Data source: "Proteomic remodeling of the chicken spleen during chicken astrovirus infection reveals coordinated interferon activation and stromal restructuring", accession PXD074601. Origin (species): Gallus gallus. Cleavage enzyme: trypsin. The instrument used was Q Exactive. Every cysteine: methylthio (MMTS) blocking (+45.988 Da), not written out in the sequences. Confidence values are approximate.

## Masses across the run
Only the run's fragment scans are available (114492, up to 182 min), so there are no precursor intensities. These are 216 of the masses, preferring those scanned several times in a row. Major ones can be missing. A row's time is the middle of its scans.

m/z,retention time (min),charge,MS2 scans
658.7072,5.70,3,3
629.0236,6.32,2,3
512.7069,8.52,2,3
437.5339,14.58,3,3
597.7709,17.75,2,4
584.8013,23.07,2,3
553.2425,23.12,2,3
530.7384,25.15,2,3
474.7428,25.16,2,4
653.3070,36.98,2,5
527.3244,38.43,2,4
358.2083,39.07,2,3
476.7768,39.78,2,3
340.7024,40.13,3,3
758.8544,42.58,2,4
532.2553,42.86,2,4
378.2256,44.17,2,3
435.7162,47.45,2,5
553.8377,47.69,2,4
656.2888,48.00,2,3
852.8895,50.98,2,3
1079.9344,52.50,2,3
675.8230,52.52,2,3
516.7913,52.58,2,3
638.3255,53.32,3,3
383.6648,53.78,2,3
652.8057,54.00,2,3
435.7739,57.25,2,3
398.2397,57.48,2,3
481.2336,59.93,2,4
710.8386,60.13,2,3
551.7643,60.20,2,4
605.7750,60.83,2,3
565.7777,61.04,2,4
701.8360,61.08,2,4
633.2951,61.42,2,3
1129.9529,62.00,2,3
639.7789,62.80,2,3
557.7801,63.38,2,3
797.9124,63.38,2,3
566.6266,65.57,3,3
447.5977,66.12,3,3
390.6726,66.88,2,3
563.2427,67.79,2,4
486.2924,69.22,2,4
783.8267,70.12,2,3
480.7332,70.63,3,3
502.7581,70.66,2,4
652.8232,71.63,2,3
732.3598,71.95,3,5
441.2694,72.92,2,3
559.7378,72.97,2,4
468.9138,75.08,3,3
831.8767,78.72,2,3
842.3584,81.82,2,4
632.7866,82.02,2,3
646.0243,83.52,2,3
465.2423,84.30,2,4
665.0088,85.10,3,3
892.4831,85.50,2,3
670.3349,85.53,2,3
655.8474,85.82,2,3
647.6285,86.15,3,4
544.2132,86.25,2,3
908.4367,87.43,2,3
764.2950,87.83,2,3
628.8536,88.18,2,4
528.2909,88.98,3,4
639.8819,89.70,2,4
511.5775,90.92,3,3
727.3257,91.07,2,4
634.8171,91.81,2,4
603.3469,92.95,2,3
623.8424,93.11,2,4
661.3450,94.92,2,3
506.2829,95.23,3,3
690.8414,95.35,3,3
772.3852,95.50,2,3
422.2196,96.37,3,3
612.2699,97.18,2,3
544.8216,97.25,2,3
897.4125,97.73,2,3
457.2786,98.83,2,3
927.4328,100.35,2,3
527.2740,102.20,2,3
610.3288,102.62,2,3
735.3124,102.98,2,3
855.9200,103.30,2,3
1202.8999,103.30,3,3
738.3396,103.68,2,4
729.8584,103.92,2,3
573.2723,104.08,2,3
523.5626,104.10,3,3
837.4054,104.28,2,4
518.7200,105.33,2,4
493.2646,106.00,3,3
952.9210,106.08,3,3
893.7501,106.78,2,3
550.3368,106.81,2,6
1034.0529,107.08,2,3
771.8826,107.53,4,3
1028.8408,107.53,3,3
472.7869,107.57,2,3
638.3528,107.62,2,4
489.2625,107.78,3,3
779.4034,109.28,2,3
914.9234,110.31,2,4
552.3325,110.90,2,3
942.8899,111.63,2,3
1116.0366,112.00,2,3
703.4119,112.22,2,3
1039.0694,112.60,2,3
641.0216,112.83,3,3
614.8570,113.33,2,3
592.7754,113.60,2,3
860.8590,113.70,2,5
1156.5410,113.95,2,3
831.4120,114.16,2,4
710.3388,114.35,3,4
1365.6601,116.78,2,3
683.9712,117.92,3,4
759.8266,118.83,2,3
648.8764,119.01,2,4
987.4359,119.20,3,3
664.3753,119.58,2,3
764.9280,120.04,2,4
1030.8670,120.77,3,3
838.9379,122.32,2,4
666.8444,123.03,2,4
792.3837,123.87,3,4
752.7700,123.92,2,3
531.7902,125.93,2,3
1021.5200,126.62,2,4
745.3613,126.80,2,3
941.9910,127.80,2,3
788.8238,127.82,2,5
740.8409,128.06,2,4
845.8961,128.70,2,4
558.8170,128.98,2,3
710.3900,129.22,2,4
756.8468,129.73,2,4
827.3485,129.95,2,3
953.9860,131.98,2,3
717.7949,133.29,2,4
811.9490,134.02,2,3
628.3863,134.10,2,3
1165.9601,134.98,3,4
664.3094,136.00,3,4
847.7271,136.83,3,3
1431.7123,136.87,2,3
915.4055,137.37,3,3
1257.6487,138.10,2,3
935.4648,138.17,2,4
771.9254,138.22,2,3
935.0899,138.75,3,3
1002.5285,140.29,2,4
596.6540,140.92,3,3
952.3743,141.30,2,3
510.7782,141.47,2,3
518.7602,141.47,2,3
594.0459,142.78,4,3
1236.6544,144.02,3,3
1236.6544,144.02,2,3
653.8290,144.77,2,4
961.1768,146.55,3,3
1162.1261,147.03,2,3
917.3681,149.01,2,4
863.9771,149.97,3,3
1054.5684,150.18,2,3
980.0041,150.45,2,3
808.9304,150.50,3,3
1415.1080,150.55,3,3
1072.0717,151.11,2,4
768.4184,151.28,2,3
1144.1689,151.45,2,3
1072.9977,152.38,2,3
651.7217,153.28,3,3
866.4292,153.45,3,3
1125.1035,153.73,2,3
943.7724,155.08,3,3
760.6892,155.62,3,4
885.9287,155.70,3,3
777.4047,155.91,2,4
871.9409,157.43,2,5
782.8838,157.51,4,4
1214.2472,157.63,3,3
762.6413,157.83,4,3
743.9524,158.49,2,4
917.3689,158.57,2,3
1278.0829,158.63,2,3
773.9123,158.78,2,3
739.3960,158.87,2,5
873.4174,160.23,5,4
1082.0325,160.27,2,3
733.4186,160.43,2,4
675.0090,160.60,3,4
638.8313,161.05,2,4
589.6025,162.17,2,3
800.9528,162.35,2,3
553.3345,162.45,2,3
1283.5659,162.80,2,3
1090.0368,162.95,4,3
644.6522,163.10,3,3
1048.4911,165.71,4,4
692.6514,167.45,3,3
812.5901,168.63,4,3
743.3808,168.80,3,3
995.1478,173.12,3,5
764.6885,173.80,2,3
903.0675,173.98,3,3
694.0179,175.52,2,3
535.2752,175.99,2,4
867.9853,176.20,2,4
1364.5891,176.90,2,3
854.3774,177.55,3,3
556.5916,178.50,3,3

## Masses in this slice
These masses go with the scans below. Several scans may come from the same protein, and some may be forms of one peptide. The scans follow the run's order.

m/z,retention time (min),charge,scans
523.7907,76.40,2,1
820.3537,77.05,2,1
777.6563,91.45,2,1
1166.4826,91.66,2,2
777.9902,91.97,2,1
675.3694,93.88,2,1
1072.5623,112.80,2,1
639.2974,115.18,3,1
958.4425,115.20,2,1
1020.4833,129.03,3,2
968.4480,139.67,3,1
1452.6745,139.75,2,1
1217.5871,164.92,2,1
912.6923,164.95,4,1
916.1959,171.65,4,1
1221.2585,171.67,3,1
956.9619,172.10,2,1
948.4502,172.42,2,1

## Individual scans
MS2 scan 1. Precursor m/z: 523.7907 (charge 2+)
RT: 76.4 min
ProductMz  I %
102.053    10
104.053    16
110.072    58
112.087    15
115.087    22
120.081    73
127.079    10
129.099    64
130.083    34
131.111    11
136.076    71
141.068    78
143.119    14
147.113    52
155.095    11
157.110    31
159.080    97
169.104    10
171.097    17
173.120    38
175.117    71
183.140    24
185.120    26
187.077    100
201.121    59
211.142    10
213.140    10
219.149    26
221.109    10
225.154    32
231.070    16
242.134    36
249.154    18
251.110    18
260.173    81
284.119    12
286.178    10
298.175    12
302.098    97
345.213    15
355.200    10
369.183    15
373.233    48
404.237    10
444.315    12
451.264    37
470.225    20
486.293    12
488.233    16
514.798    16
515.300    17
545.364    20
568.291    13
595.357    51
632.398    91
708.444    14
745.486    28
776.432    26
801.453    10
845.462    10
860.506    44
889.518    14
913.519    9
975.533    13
First choice: ADDLSTAILK (prob. 0.99)
Interpreted peaks:
| m/z | ion |
|---|---|
| 147.113 | y1 |
| 444.315 | y4 |
| 545.364 | y5 |
| 632.398 | y6 |
| 745.486 | y7 |
| 860.506 | y8 |
| 975.533 | y9 |
| 302.098 | b3 |

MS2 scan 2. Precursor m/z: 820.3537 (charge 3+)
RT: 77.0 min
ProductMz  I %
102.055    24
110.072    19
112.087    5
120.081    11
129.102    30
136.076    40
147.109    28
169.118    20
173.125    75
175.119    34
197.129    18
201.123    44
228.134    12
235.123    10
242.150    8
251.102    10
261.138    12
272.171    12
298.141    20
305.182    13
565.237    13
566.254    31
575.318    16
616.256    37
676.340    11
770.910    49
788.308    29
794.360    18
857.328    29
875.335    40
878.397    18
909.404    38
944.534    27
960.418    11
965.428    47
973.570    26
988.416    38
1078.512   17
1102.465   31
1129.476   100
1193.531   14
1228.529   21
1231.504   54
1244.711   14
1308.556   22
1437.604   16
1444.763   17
First choice: REDEEESLNEVGYDDIGGCRK (prob. 0.99)
Interpreted peaks:
| m/z | ion |
|---|---|
| 566.254 | y5 |
| 794.360 | y7 |
| 909.404 | y8 |
| 1129.476 | y10 |
| 565.237 | y10 2+ |
| 1228.529 | y11 |
| 965.428 | y17 2+ |
| 788.308 | b6 |
| 875.335 | b7 |
| 988.416 | b8 |
| 1102.465 | b9 |
| 1231.504 | b10 |
| 616.256 | b10 2+ |
| 129.102 | y1-H2O |
| 857.328 | b7-H2O |
| 960.418 | a8 |
| 228.134 | internal LN |
| 102.055 | imm E |
| 112.087 | imm R-NH3 |
| 136.076 | imm Y |
Probably mixed in: SLEDDLSSDTSGHFK, charge 2, m/z 819.37; its peaks: b2 201.123, y6 676.340, y8 878.397, y10 1078.512, y13 1437.604

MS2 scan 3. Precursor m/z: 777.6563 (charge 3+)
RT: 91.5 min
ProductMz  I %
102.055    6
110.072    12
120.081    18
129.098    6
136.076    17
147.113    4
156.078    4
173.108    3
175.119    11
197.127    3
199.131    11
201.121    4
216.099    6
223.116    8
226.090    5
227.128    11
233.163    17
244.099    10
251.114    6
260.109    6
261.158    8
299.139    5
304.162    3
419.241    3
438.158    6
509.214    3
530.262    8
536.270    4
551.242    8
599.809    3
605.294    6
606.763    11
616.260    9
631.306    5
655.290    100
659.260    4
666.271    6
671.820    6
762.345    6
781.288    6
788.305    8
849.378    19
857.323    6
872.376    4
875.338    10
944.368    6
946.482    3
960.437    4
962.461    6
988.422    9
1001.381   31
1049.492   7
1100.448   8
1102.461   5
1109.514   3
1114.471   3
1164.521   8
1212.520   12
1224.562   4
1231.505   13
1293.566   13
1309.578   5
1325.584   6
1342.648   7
Against scan 2, the neutral mass is about 128.09 Da lighter. Shared peaks include that scan's b6, b7, b8, b9, b10 and b10 2+. Moved by the same mass: that scan's y5 to 438.158 (y4 here), y7 to 666.271 (y6 here), y10 to 1001.381 (y9 here), y11 to 1100.448 (y10 here).
First choice: REDEEESLNEVGYDDIGGCR (prob. 0.99)
Interpreted peaks:
| m/z | ion |
|---|---|
| 175.119 | y1 |
| 438.158 | y4 |
| 551.242 | y5 |
| 666.271 | y6 |
| 781.288 | y7 |
| 944.368 | y8 |
| 1001.381 | y9 |
| 1100.448 | y10 |
| 659.260 | b5 |
| 788.305 | b6 |
| 875.338 | b7 |
| 988.422 | b8 |
| 1102.461 | b9 |
| 1231.505 | b10 |
| 616.260 | b10 2+ |
| 857.323 | b7-H2O |
| 102.055 | imm E |
| 136.076 | imm Y |
Probably mixed in: FLEDSLSMTPEER, charge 2, m/z 777.36; its peaks: b2 261.158, y2 304.162, y5 631.306, y6 762.345, y7 849.378, y8 962.461, y9 1049.492, y10 1164.521, y11 1293.566

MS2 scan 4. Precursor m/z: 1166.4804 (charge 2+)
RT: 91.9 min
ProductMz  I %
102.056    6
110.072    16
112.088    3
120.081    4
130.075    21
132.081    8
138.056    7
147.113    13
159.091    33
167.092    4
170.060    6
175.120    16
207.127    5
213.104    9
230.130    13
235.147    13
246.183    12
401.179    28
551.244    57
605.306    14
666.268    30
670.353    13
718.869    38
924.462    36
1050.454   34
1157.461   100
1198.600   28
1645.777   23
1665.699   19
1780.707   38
First choice: REDEEESLNEVGYDDIGGCR with an M+1 precursor (prob. 0.60)
Interpreted peaks:
| m/z | ion |
|---|---|
| 175.120 | y1 |
| 551.244 | y5 |
| 666.268 | y6 |
| 401.179 | b3 |
| 1665.699 | b14 |
| 1780.707 | b15 |
| 1157.461 | precursor-NH3 2+ |
| 102.056 | imm E |
| 112.088 | imm R-NH3 |

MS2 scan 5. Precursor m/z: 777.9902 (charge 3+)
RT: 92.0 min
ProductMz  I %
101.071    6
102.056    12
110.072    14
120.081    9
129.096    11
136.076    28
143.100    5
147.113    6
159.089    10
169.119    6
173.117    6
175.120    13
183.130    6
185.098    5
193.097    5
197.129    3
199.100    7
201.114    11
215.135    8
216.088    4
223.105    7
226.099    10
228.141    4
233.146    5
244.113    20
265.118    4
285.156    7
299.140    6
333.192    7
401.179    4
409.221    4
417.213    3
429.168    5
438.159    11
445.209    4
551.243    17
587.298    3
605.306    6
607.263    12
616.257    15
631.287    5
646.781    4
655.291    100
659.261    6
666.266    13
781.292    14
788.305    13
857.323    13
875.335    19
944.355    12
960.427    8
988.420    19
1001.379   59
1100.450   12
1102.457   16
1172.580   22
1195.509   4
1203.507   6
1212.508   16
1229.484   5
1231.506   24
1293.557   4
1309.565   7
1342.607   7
First choice: REDEEESLNEVGYDDIGGCR with an M+1 precursor (prob. 0.99)
Interpreted peaks:
| m/z | ion |
|---|---|
| 175.120 | y1 |
| 438.159 | y4 |
| 551.243 | y5 |
| 666.266 | y6 |
| 781.292 | y7 |
| 944.355 | y8 |
| 1001.379 | y9 |
| 1100.450 | y10 |
| 1229.484 | y11 |
| 401.179 | b3 |
| 659.261 | b5 |
| 788.305 | b6 |
| 875.335 | b7 |
| 988.420 | b8 |
| 1102.457 | b9 |
| 1231.506 | b10 |
| 616.257 | b10 2+ |
| 857.323 | b7-H2O |
| 429.168 | b7-H2O 2+ |
| 960.427 | a8 |
| 1203.507 | a10 |
| 102.056 | imm E |
| 136.076 | imm Y |

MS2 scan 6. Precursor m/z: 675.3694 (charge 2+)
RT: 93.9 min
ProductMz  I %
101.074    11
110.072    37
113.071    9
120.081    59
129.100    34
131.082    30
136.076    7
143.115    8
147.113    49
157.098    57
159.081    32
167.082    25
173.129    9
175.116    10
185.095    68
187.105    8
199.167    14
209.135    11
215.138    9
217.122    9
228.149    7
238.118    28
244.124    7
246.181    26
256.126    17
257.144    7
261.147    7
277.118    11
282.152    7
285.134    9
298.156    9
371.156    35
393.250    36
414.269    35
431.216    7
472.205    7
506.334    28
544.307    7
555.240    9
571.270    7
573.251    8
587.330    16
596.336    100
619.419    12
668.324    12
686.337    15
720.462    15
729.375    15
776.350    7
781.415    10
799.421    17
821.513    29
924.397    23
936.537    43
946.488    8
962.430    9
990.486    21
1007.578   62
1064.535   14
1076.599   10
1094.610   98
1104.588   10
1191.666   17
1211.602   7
First choice: ASPSADTTILFVK (prob. 0.99)
Interpreted peaks:
| m/z | ion |
|---|---|
| 147.113 | y1 |
| 246.181 | y2 |
| 393.250 | y3 |
| 506.334 | y4 |
| 619.419 | y5 |
| 720.462 | y6 |
| 821.513 | y7 |
| 936.537 | y8 |
| 1007.578 | y9 |
| 1094.610 | y10 |
| 1191.666 | y11 |
| 596.336 | y11 2+ |
| 256.126 | b3 |
| 1076.599 | y10-H2O |
| 587.330 | y11-H2O 2+ |
| 238.118 | b3-H2O |
| 131.082 | a2 |
| 215.138 | internal TI |
| 371.156 | internal PSAD |
| 431.216 | internal DTTI |
| 472.205 | internal PSADT |
| 573.251 | internal PSADTT |
| 120.081 | imm F |

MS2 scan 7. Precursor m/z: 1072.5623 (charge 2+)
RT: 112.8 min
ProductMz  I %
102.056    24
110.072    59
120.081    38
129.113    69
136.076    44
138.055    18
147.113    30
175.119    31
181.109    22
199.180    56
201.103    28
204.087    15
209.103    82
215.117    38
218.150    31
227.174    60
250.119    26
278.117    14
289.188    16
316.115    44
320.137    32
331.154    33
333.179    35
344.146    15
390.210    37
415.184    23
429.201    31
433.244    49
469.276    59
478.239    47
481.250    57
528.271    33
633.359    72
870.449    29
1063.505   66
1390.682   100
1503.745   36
First choice: LIVDEAINEDNSVVSLSQAK (prob. 0.90)
Interpreted peaks:
| m/z | ion |
|---|---|
| 147.113 | y1 |
| 218.150 | y2 |
| 433.244 | y4 |
| 633.359 | y6 |
| 1390.682 | y13 |
| 1503.745 | y14 |
| 227.174 | b2 |
| 199.180 | a2 |
| 316.115 | internal DEA |
| 344.146 | internal VDE |
| 415.184 | internal VDEA |
| 429.201 | internal DEAI |
| 102.056 | imm E |

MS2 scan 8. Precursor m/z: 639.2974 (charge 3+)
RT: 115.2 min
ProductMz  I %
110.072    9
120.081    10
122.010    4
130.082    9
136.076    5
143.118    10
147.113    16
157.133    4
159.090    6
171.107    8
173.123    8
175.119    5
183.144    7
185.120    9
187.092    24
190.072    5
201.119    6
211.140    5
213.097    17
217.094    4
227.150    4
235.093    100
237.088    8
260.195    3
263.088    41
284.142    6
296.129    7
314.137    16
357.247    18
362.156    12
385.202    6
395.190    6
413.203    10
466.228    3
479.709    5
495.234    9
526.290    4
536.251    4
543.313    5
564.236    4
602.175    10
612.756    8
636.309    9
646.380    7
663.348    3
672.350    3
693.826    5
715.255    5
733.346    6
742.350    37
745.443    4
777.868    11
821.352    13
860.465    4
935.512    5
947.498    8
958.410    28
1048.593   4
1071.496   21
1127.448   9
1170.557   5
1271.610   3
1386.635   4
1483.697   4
First choice: CIVAPDTVIHCEGEPIK (prob. 0.99)
Interpreted peaks:
| m/z | ion |
|---|---|
| 147.113 | y1 |
| 260.195 | y2 |
| 357.247 | y3 |
| 543.313 | y5 |
| 672.350 | y6 |
| 821.352 | y7 |
| 958.410 | y8 |
| 479.709 | y8 2+ |
| 1071.496 | y9 |
| 536.251 | y9 2+ |
| 1170.557 | y10 |
| 1271.610 | y11 |
| 636.309 | y11 2+ |
| 1386.635 | y12 |
| 693.826 | y12 2+ |
| 1483.697 | y13 |
| 742.350 | y13 2+ |
| 777.868 | y14 2+ |
| 263.088 | b2 |
| 362.156 | b3 |
| 526.290 | y5-NH3 |
| 733.346 | y13-H2O 2+ |
| 122.010 | a1 |
| 235.093 | a2 |
| 413.203 | internal PDTV |
| 663.348 | internal PDTVIH |
| 110.072 | imm H |

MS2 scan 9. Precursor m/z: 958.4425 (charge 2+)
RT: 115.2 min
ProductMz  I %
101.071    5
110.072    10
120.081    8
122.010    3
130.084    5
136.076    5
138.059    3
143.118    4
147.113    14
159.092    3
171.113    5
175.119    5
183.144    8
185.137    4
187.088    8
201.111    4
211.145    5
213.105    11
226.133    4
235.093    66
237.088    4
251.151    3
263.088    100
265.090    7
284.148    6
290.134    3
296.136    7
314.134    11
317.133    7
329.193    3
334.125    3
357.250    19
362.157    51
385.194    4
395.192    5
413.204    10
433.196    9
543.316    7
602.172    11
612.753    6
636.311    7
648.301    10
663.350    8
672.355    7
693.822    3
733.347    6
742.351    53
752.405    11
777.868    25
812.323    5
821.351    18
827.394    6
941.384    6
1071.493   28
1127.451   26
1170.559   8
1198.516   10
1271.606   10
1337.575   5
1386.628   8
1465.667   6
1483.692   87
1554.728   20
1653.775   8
The same neutral mass as scan 8, at another charge and at about the same time. The peaks in common include scan 8's y10, y11, y11 2+, y12, y12 2+, y13, y13 2+ and y14 2+.
First choice: CIVAPDTVIHCEGEPIK (prob. 0.99)
Interpreted peaks:
| m/z | ion |
|---|---|
| 147.113 | y1 |
| 357.250 | y3 |
| 543.316 | y5 |
| 672.355 | y6 |
| 821.351 | y7 |
| 1071.493 | y9 |
| 1170.559 | y10 |
| 1271.606 | y11 |
| 636.311 | y11 2+ |
| 1386.628 | y12 |
| 693.822 | y12 2+ |
| 1483.692 | y13 |
| 742.351 | y13 2+ |
| 1554.728 | y14 |
| 777.868 | y14 2+ |
| 1653.775 | y15 |
| 827.394 | y15 2+ |
| 263.088 | b2 |
| 362.157 | b3 |
| 433.196 | b4 |
| 130.084 | y1-NH3 |
| 941.384 | y8-NH3 |
| 1465.667 | y13-H2O |
| 733.347 | y13-H2O 2+ |
| 122.010 | a1 |
| 235.093 | a2 |
| 143.118 | internal VA-CO |
| 171.113 | internal VA |
| 211.145 | internal PI |
| 251.151 | internal IH |
| 314.134 | internal PDT |
| 413.204 | internal PDTV |
| 663.350 | internal PDTVIH |
| 110.072 | imm H |

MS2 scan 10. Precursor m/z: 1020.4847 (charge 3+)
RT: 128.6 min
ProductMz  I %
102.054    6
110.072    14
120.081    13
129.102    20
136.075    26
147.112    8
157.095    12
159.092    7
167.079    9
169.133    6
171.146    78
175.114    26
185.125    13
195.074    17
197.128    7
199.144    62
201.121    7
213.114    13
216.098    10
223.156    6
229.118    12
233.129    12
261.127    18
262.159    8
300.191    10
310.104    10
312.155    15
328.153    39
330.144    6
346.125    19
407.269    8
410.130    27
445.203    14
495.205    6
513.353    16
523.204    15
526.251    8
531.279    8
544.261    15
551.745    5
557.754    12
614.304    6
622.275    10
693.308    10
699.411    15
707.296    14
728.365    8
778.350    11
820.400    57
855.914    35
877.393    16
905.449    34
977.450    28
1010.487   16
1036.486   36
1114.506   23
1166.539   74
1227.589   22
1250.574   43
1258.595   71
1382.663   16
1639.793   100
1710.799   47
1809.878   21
First choice: VVETDPSPYCIVAPDTVIHCEGEPIKR (prob. 0.90)
Interpreted peaks:
| m/z | ion |
|---|---|
| 513.353 | y4 |
| 699.411 | y6 |
| 977.450 | y8 |
| 1114.506 | y9 |
| 557.754 | y9 2+ |
| 1227.589 | y10 |
| 614.304 | y10 2+ |
| 1639.793 | y14 |
| 820.400 | y14 2+ |
| 1710.799 | y15 |
| 855.914 | y15 2+ |
| 1809.878 | y16 |
| 905.449 | y16 2+ |
| 1036.486 | y18 2+ |
| 1166.539 | y20 2+ |
| 1258.595 | y22 2+ |
| 199.144 | b2 |
| 544.261 | b5 |
| 526.251 | b5-H2O |
| 171.146 | a2 |
| 300.191 | a3 |
| 201.121 | internal TV |
| 229.118 | internal VE |
| 346.125 | internal ETD |
| 445.203 | internal PSPY |
| 523.204 | internal PYCI |
| 693.308 | internal PYCIVA |
| 102.054 | imm E |
| 110.072 | imm H |
| 136.075 | imm Y |

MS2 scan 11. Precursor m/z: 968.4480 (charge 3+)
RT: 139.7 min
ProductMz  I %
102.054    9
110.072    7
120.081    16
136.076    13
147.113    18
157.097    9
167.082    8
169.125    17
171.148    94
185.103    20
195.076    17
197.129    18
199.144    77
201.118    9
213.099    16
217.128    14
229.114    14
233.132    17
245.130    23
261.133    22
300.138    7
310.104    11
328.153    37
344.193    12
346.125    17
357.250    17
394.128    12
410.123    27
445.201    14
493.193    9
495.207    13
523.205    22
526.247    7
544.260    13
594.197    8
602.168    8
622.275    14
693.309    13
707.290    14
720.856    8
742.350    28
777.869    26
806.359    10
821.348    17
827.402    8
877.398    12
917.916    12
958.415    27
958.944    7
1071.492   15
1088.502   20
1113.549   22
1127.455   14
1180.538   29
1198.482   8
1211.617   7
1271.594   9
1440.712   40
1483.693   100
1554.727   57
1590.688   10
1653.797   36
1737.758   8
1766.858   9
Compared with scan 10, the neutral mass is about 156.11 Da lighter. Shared peaks include scan 10's b2 and b5. Moved by the same mass: that scan's y4 to 357.250 (y3 here), y8 to 821.348 (y7 here), y9 to 958.415 (y8 here), y10 to 1071.492 (y9 here), y14 to 1483.693 (y13 here).
First choice: VVETDPSPYCIVAPDTVIHCEGEPIK (prob. 0.99)
Interpreted peaks:
| m/z | ion |
|---|---|
| 147.113 | y1 |
| 357.250 | y3 |
| 821.348 | y7 |
| 958.415 | y8 |
| 1071.492 | y9 |
| 1483.693 | y13 |
| 742.350 | y13 2+ |
| 1554.727 | y14 |
| 777.869 | y14 2+ |
| 1653.797 | y15 |
| 827.402 | y15 2+ |
| 1088.502 | y19 2+ |
| 1180.538 | y21 2+ |
| 199.144 | b2 |
| 544.260 | b5 |
| 526.247 | b5-H2O |
| 171.148 | a2 |
| 346.125 | internal ETD |
| 410.123 | internal PYC |
| 523.205 | internal PYCI |
| 622.275 | internal PYCIV |
| 693.309 | internal PYCIVA |
| 707.290 | internal PSPYCI |
| 102.054 | imm E |
| 110.072 | imm H |
| 136.076 | imm Y |

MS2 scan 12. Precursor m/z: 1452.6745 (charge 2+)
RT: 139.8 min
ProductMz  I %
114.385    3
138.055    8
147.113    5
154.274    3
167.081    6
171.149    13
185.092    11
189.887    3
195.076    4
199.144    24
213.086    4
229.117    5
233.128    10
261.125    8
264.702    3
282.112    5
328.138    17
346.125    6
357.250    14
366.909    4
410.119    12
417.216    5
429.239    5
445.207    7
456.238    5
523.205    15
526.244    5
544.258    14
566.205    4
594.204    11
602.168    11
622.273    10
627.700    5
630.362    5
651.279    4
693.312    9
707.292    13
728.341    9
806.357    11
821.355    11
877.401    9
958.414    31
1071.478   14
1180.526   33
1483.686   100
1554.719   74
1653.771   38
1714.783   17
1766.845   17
First choice: VVETDPSPYCIVAPDTVIHCEGEPIK with an M+1 precursor (prob. 0.90)
Interpreted peaks:
| m/z | ion |
|---|---|
| 147.113 | y1 |
| 357.250 | y3 |
| 821.355 | y7 |
| 958.414 | y8 |
| 1071.478 | y9 |
| 1483.686 | y13 |
| 1554.719 | y14 |
| 1653.771 | y15 |
| 1180.526 | y21 2+ |
| 199.144 | b2 |
| 429.239 | b4 |
| 544.258 | b5 |
| 728.341 | b7 |
| 526.244 | b5-H2O |
| 171.149 | a2 |
| 167.081 | internal PS-H2O |
| 185.092 | internal PS |
| 213.086 | internal DP |
| 229.117 | internal VE |
| 233.128 | internal PY-CO |
| 261.125 | internal PY |
| 346.125 | internal ETD |
| 410.119 | internal PYC |
| 445.207 | internal PSPY |
| 523.205 | internal PYCI |
| 594.204 | internal PSPYC |
| 622.273 | internal PYCIV |
| 693.312 | internal PYCIVA |

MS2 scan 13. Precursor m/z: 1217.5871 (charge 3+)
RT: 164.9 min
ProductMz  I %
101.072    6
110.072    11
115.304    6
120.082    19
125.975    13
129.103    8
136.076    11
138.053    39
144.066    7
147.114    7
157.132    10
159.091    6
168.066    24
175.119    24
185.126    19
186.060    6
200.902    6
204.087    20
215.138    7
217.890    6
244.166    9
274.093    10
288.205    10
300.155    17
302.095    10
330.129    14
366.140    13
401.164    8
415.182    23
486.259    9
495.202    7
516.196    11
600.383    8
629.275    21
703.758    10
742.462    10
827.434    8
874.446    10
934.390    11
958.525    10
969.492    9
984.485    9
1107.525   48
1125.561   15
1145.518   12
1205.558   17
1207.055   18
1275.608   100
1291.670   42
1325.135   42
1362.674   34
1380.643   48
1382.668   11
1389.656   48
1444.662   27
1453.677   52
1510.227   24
First choice: LADDVDLEQVGNETHGHVGADLAALCSEAALQAIR with an M+3 precursor (prob. 0.90)
Interpreted peaks:
| m/z | ion |
|---|---|
| 175.119 | y1 |
| 288.205 | y2 |
| 600.383 | y5 |
| 742.462 | y7 |
| 958.525 | y9 |
| 1107.525 | y10 |
| 1291.670 | y12 |
| 1362.674 | y13 |
| 1125.561 | y22 2+ |
| 1275.608 | y25 2+ |
| 1325.135 | y26 2+ |
| 1510.227 | y29 2+ |
| 185.126 | b2 |
| 300.155 | b3 |
| 415.182 | b4 |
| 629.275 | b6 |
| 1453.677 | b28 2+ |
| 969.492 | y19-NH3 2+ |
| 1380.643 | b13-H2O |
| 1205.558 | b24-H2O 2+ |
| 1444.662 | b28-H2O 2+ |
| 157.132 | a2 |
| 330.129 | internal DDV |
| 401.164 | internal ADDV |
| 101.072 | imm Q |
| 110.072 | imm H |

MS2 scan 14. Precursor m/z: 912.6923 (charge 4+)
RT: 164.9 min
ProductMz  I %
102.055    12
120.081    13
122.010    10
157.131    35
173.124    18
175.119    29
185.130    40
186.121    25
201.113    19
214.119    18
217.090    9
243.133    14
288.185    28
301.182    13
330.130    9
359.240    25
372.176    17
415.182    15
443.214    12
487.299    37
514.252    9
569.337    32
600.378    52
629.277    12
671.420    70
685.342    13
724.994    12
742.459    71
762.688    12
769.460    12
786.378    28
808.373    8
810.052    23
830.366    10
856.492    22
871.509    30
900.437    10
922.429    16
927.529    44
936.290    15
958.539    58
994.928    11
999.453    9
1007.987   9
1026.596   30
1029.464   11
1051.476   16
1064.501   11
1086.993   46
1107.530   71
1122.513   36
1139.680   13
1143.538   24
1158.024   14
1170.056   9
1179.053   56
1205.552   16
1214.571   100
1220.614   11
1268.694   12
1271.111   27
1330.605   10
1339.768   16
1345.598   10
First choice: LADDVDLEQVGNETHGHVGADLAALCSEAALQAIR (prob. 0.99)
Interpreted peaks:
| m/z | ion |
|---|---|
| 175.119 | y1 |
| 359.240 | y3 |
| 487.299 | y4 |
| 600.378 | y5 |
| 671.420 | y6 |
| 742.459 | y7 |
| 871.509 | y8 |
| 958.539 | y9 |
| 1107.530 | y10 |
| 1220.614 | y11 |
| 185.130 | b2 |
| 415.182 | b4 |
| 514.252 | b5 |
| 629.277 | b6 |
| 999.453 | b9 |
| 1086.993 | b21 2+ |
| 724.994 | b21 3+ |
| 1143.538 | b22 2+ |
| 762.688 | b22 3+ |
| 1179.053 | b23 2+ |
| 786.378 | b23 3+ |
| 1214.571 | b24 2+ |
| 810.052 | b24 3+ |
| 1271.111 | b25 2+ |
| 1345.598 | b26 2+ |
| 1170.056 | b23-H2O 2+ |
| 1205.552 | b24-H2O 2+ |
| 157.131 | a2 |
| 330.130 | internal DDV |
| 443.214 | internal DVDL |
| 102.055 | imm E |
Probably mixed in: LEEIAELVASSLPSPLR, charge 2, m/z 912.51; its peaks: b2 243.133, b3 372.176, y5 569.337, b6 685.342, y7 769.460, y8 856.492, y9 927.529, y10 1026.596, y11 1139.680

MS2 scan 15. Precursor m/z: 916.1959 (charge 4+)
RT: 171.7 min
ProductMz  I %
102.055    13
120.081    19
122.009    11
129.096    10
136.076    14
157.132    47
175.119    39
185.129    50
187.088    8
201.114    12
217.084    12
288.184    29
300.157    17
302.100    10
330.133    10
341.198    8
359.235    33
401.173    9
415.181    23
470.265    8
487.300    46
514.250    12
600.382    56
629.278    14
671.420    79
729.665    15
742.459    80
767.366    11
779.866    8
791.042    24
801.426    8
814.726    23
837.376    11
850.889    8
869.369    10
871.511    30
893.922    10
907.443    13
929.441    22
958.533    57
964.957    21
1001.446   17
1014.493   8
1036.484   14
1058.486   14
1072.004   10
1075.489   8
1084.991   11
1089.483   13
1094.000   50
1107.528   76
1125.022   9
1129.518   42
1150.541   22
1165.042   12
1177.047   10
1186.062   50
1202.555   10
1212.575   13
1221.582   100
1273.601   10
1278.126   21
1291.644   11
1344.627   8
First choice: LADDVDLEQVANETHGHVGADLAALCSEAALQAIR (prob. 0.99)
Interpreted peaks:
| m/z | ion |
|---|---|
| 175.119 | y1 |
| 359.235 | y3 |
| 487.300 | y4 |
| 600.382 | y5 |
| 671.420 | y6 |
| 742.459 | y7 |
| 871.511 | y8 |
| 958.533 | y9 |
| 1107.528 | y10 |
| 1291.644 | y12 |
| 185.129 | b2 |
| 300.157 | b3 |
| 415.181 | b4 |
| 514.250 | b5 |
| 629.278 | b6 |
| 1036.484 | b20 2+ |
| 1094.000 | b21 2+ |
| 729.665 | b21 3+ |
| 1150.541 | b22 2+ |
| 767.366 | b22 3+ |
| 1186.062 | b23 2+ |
| 791.042 | b23 3+ |
| 1221.582 | b24 2+ |
| 814.726 | b24 3+ |
| 1278.126 | b25 2+ |
| 1273.601 | y25-H2O 2+ |
| 1084.991 | b21-H2O 2+ |
| 1177.047 | b23-H2O 2+ |
| 1212.575 | b24-H2O 2+ |
| 157.132 | a2 |
| 217.084 | internal SE |
| 302.100 | internal ADD |
| 470.265 | internal LEQV |
| 102.055 | imm E |

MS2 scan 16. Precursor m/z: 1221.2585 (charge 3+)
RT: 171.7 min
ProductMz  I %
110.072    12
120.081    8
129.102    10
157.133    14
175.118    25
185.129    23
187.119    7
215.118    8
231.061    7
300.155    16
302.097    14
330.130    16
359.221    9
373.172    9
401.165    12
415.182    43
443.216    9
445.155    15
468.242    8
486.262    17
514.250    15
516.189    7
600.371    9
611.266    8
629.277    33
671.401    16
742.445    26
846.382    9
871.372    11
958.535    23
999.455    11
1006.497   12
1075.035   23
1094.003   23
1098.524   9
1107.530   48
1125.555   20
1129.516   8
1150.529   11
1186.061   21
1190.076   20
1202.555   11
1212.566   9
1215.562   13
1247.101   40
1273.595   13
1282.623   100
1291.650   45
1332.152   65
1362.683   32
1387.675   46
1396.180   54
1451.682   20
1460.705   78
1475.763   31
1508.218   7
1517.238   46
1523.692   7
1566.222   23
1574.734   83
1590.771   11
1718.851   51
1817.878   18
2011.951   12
Same neutral mass as scan 15, at another charge and at about the same time. Shared peaks include that scan's b22 2+, b23 2+, y1, y5, y7, y9, y10 and y12.
First choice: LADDVDLEQVANETHGHVGADLAALCSEAALQAIR (prob. 0.99)
Interpreted peaks:
| m/z | ion |
|---|---|
| 175.118 | y1 |
| 600.371 | y5 |
| 742.445 | y7 |
| 958.535 | y9 |
| 1107.530 | y10 |
| 1291.650 | y12 |
| 1362.683 | y13 |
| 1475.763 | y14 |
| 1590.771 | y15 |
| 1718.851 | y17 |
| 1006.497 | y20 2+ |
| 1075.035 | y21 2+ |
| 1125.555 | y22 2+ |
| 1190.076 | y23 2+ |
| 1247.101 | y24 2+ |
| 1282.623 | y25 2+ |
| 1332.152 | y26 2+ |
| 1396.180 | y27 2+ |
| 1460.705 | y28 2+ |
| 1517.238 | y29 2+ |
| 1574.734 | y30 2+ |
| 185.129 | b2 |
| 300.155 | b3 |
| 415.182 | b4 |
| 514.250 | b5 |
| 629.277 | b6 |
| 999.455 | b9 |
| 1098.524 | b10 |
| 1094.003 | b21 2+ |
| 1150.529 | b22 2+ |
| 1186.061 | b23 2+ |
| 1273.595 | y25-H2O 2+ |
| 1387.675 | y27-NH3 2+ |
| 1451.682 | y28-H2O 2+ |
| 1508.218 | y29-H2O 2+ |
| 1566.222 | y30-NH3 2+ |
| 611.266 | b6-H2O |
| 1212.566 | b24-H2O 2+ |
| 157.133 | a2 |
| 1215.562 | precursor-NH3 3+ |
| 231.061 | internal DD |
| 302.097 | internal ADD |
| 330.130 | internal DDV |
| 401.165 | internal ADDV |
| 443.216 | internal DVDL |
| 445.155 | internal DDVD |
| 110.072 | imm H |

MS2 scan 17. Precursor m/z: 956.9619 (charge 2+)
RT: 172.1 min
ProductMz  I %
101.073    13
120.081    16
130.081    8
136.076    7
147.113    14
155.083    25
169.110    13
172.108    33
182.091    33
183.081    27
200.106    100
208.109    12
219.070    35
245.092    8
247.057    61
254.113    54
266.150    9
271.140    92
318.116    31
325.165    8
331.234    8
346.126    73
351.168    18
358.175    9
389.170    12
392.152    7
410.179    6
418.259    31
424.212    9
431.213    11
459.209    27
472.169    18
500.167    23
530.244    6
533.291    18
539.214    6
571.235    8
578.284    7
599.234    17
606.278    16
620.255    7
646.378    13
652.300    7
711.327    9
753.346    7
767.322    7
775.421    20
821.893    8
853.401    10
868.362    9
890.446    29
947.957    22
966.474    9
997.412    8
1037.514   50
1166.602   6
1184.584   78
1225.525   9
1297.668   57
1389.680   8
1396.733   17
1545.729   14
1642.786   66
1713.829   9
First choice: QAAPCVLFFDELDSIAK (prob. 0.99)
Interpreted peaks:
| m/z | ion |
|---|---|
| 147.113 | y1 |
| 331.234 | y3 |
| 533.291 | y5 |
| 646.378 | y6 |
| 775.421 | y7 |
| 890.446 | y8 |
| 1037.514 | y9 |
| 1184.584 | y10 |
| 1297.668 | y11 |
| 1396.733 | y12 |
| 1545.729 | y13 |
| 1642.786 | y14 |
| 821.893 | y14 2+ |
| 1713.829 | y15 |
| 200.106 | b2 |
| 271.140 | b3 |
| 182.091 | b2-H2O |
| 254.113 | b3-NH3 |
| 351.168 | b4-NH3 |
| 500.167 | b5-NH3 |
| 599.234 | b6-NH3 |
| 711.327 | b7-H2O |
| 172.108 | a2 |
| 947.957 | precursor-H2O 2+ |
| 247.057 | internal PC |
| 346.126 | internal PCV |
| 459.209 | internal PCVL |
| 539.214 | internal FFDE |
| 606.278 | internal PCVLF |
| 753.346 | internal PCVLFF |
| 120.081 | imm F |

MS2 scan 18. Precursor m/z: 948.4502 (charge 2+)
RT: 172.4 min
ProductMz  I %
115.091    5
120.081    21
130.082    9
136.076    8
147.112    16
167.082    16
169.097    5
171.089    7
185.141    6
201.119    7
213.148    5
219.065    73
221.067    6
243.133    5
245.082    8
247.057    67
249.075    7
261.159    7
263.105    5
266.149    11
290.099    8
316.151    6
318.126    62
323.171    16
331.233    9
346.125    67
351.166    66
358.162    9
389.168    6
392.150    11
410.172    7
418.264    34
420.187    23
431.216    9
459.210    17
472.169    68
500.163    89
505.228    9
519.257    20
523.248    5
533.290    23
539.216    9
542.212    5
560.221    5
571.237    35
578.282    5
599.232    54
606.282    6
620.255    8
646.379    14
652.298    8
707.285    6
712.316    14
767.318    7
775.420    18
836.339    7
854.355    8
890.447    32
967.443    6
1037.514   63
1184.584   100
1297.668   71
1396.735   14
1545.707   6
Against scan 17, the neutral mass is about 17.02 Da lighter. Recurring here: that scan's y5, y6, y7, y8, y9, y10, y11 and y12.
First choice: (-17.03)-QAAPCVLFFDELDSIAK (prob. 0.98)
Interpreted peaks:
| m/z | ion |
|---|---|
| 147.112 | y1 |
| 331.233 | y3 |
| 418.264 | y4 |
| 533.290 | y5 |
| 646.379 | y6 |
| 775.420 | y7 |
| 890.447 | y8 |
| 1037.514 | y9 |
| 519.257 | y9 2+ |
| 1184.584 | y10 |
| 1297.668 | y11 |
| 1396.735 | y12 |
| 351.166 | b4 |
| 500.163 | b5 |
| 599.232 | b6 |
| 712.316 | b7 |
| 323.171 | a4 |
| 472.169 | a5 |
| 571.237 | a6 |
| 169.097 | internal AP |
| 243.133 | internal EL |
| 247.057 | internal PC |
| 249.075 | internal CV |
| 261.159 | internal LF |
| 263.105 | internal FD |
| 316.151 | internal LDS |
| 346.125 | internal PCV |
| 358.162 | internal DEL |
| 410.172 | internal FFD |
| 459.210 | internal PCVL |
| 505.228 | internal FDEL |
| 539.216 | internal FFDE |
| 606.282 | internal PCVLF |
| 120.081 | imm F |

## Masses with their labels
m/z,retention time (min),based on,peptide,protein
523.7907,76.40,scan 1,ADDLSTAILK,VCP
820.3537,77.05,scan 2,REDEEESLNEVGYDDIGGCRK,VCP
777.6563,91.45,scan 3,REDEEESLNEVGYDDIGGCR,VCP
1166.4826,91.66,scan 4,REDEEESLNEVGYDDIGGCR with an M+1 precursor (uncertain),"VCP, if the peptide is right"
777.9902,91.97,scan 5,REDEEESLNEVGYDDIGGCR with an M+1 precursor,VCP
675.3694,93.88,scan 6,ASPSADTTILFVK,SSR1
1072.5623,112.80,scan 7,LIVDEAINEDNSVVSLSQAK,VCP
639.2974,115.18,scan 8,CIVAPDTVIHCEGEPIK,VCP
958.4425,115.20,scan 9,CIVAPDTVIHCEGEPIK,VCP
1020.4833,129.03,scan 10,VVETDPSPYCIVAPDTVIHCEGEPIKR,VCP
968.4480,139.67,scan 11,VVETDPSPYCIVAPDTVIHCEGEPIK,VCP
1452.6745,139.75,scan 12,VVETDPSPYCIVAPDTVIHCEGEPIK with an M+1 precursor,VCP
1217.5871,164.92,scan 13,LADDVDLEQVGNETHGHVGADLAALCSEAALQAIR with an M+3 precursor,a variant or close relative of VCP
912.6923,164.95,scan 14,LADDVDLEQVGNETHGHVGADLAALCSEAALQAIR,a variant or close relative of VCP
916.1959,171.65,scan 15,LADDVDLEQVANETHGHVGADLAALCSEAALQAIR,VCP
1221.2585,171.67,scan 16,LADDVDLEQVANETHGHVGADLAALCSEAALQAIR,VCP
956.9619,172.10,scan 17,QAAPCVLFFDELDSIAK,VCP
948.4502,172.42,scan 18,(-17.03)-QAAPCVLFFDELDSIAK,VCP

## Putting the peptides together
- Scans 1, 2, 3, 5, 7, 8, 9, 10, 11, 12, 13, 14, 15, 16, 17 and 18: 10 peptides of Transitional endoplasmic reticulum ATPase (VCP, A0A8V0YHC8) or of its close relatives. Scan 4 may belong here too.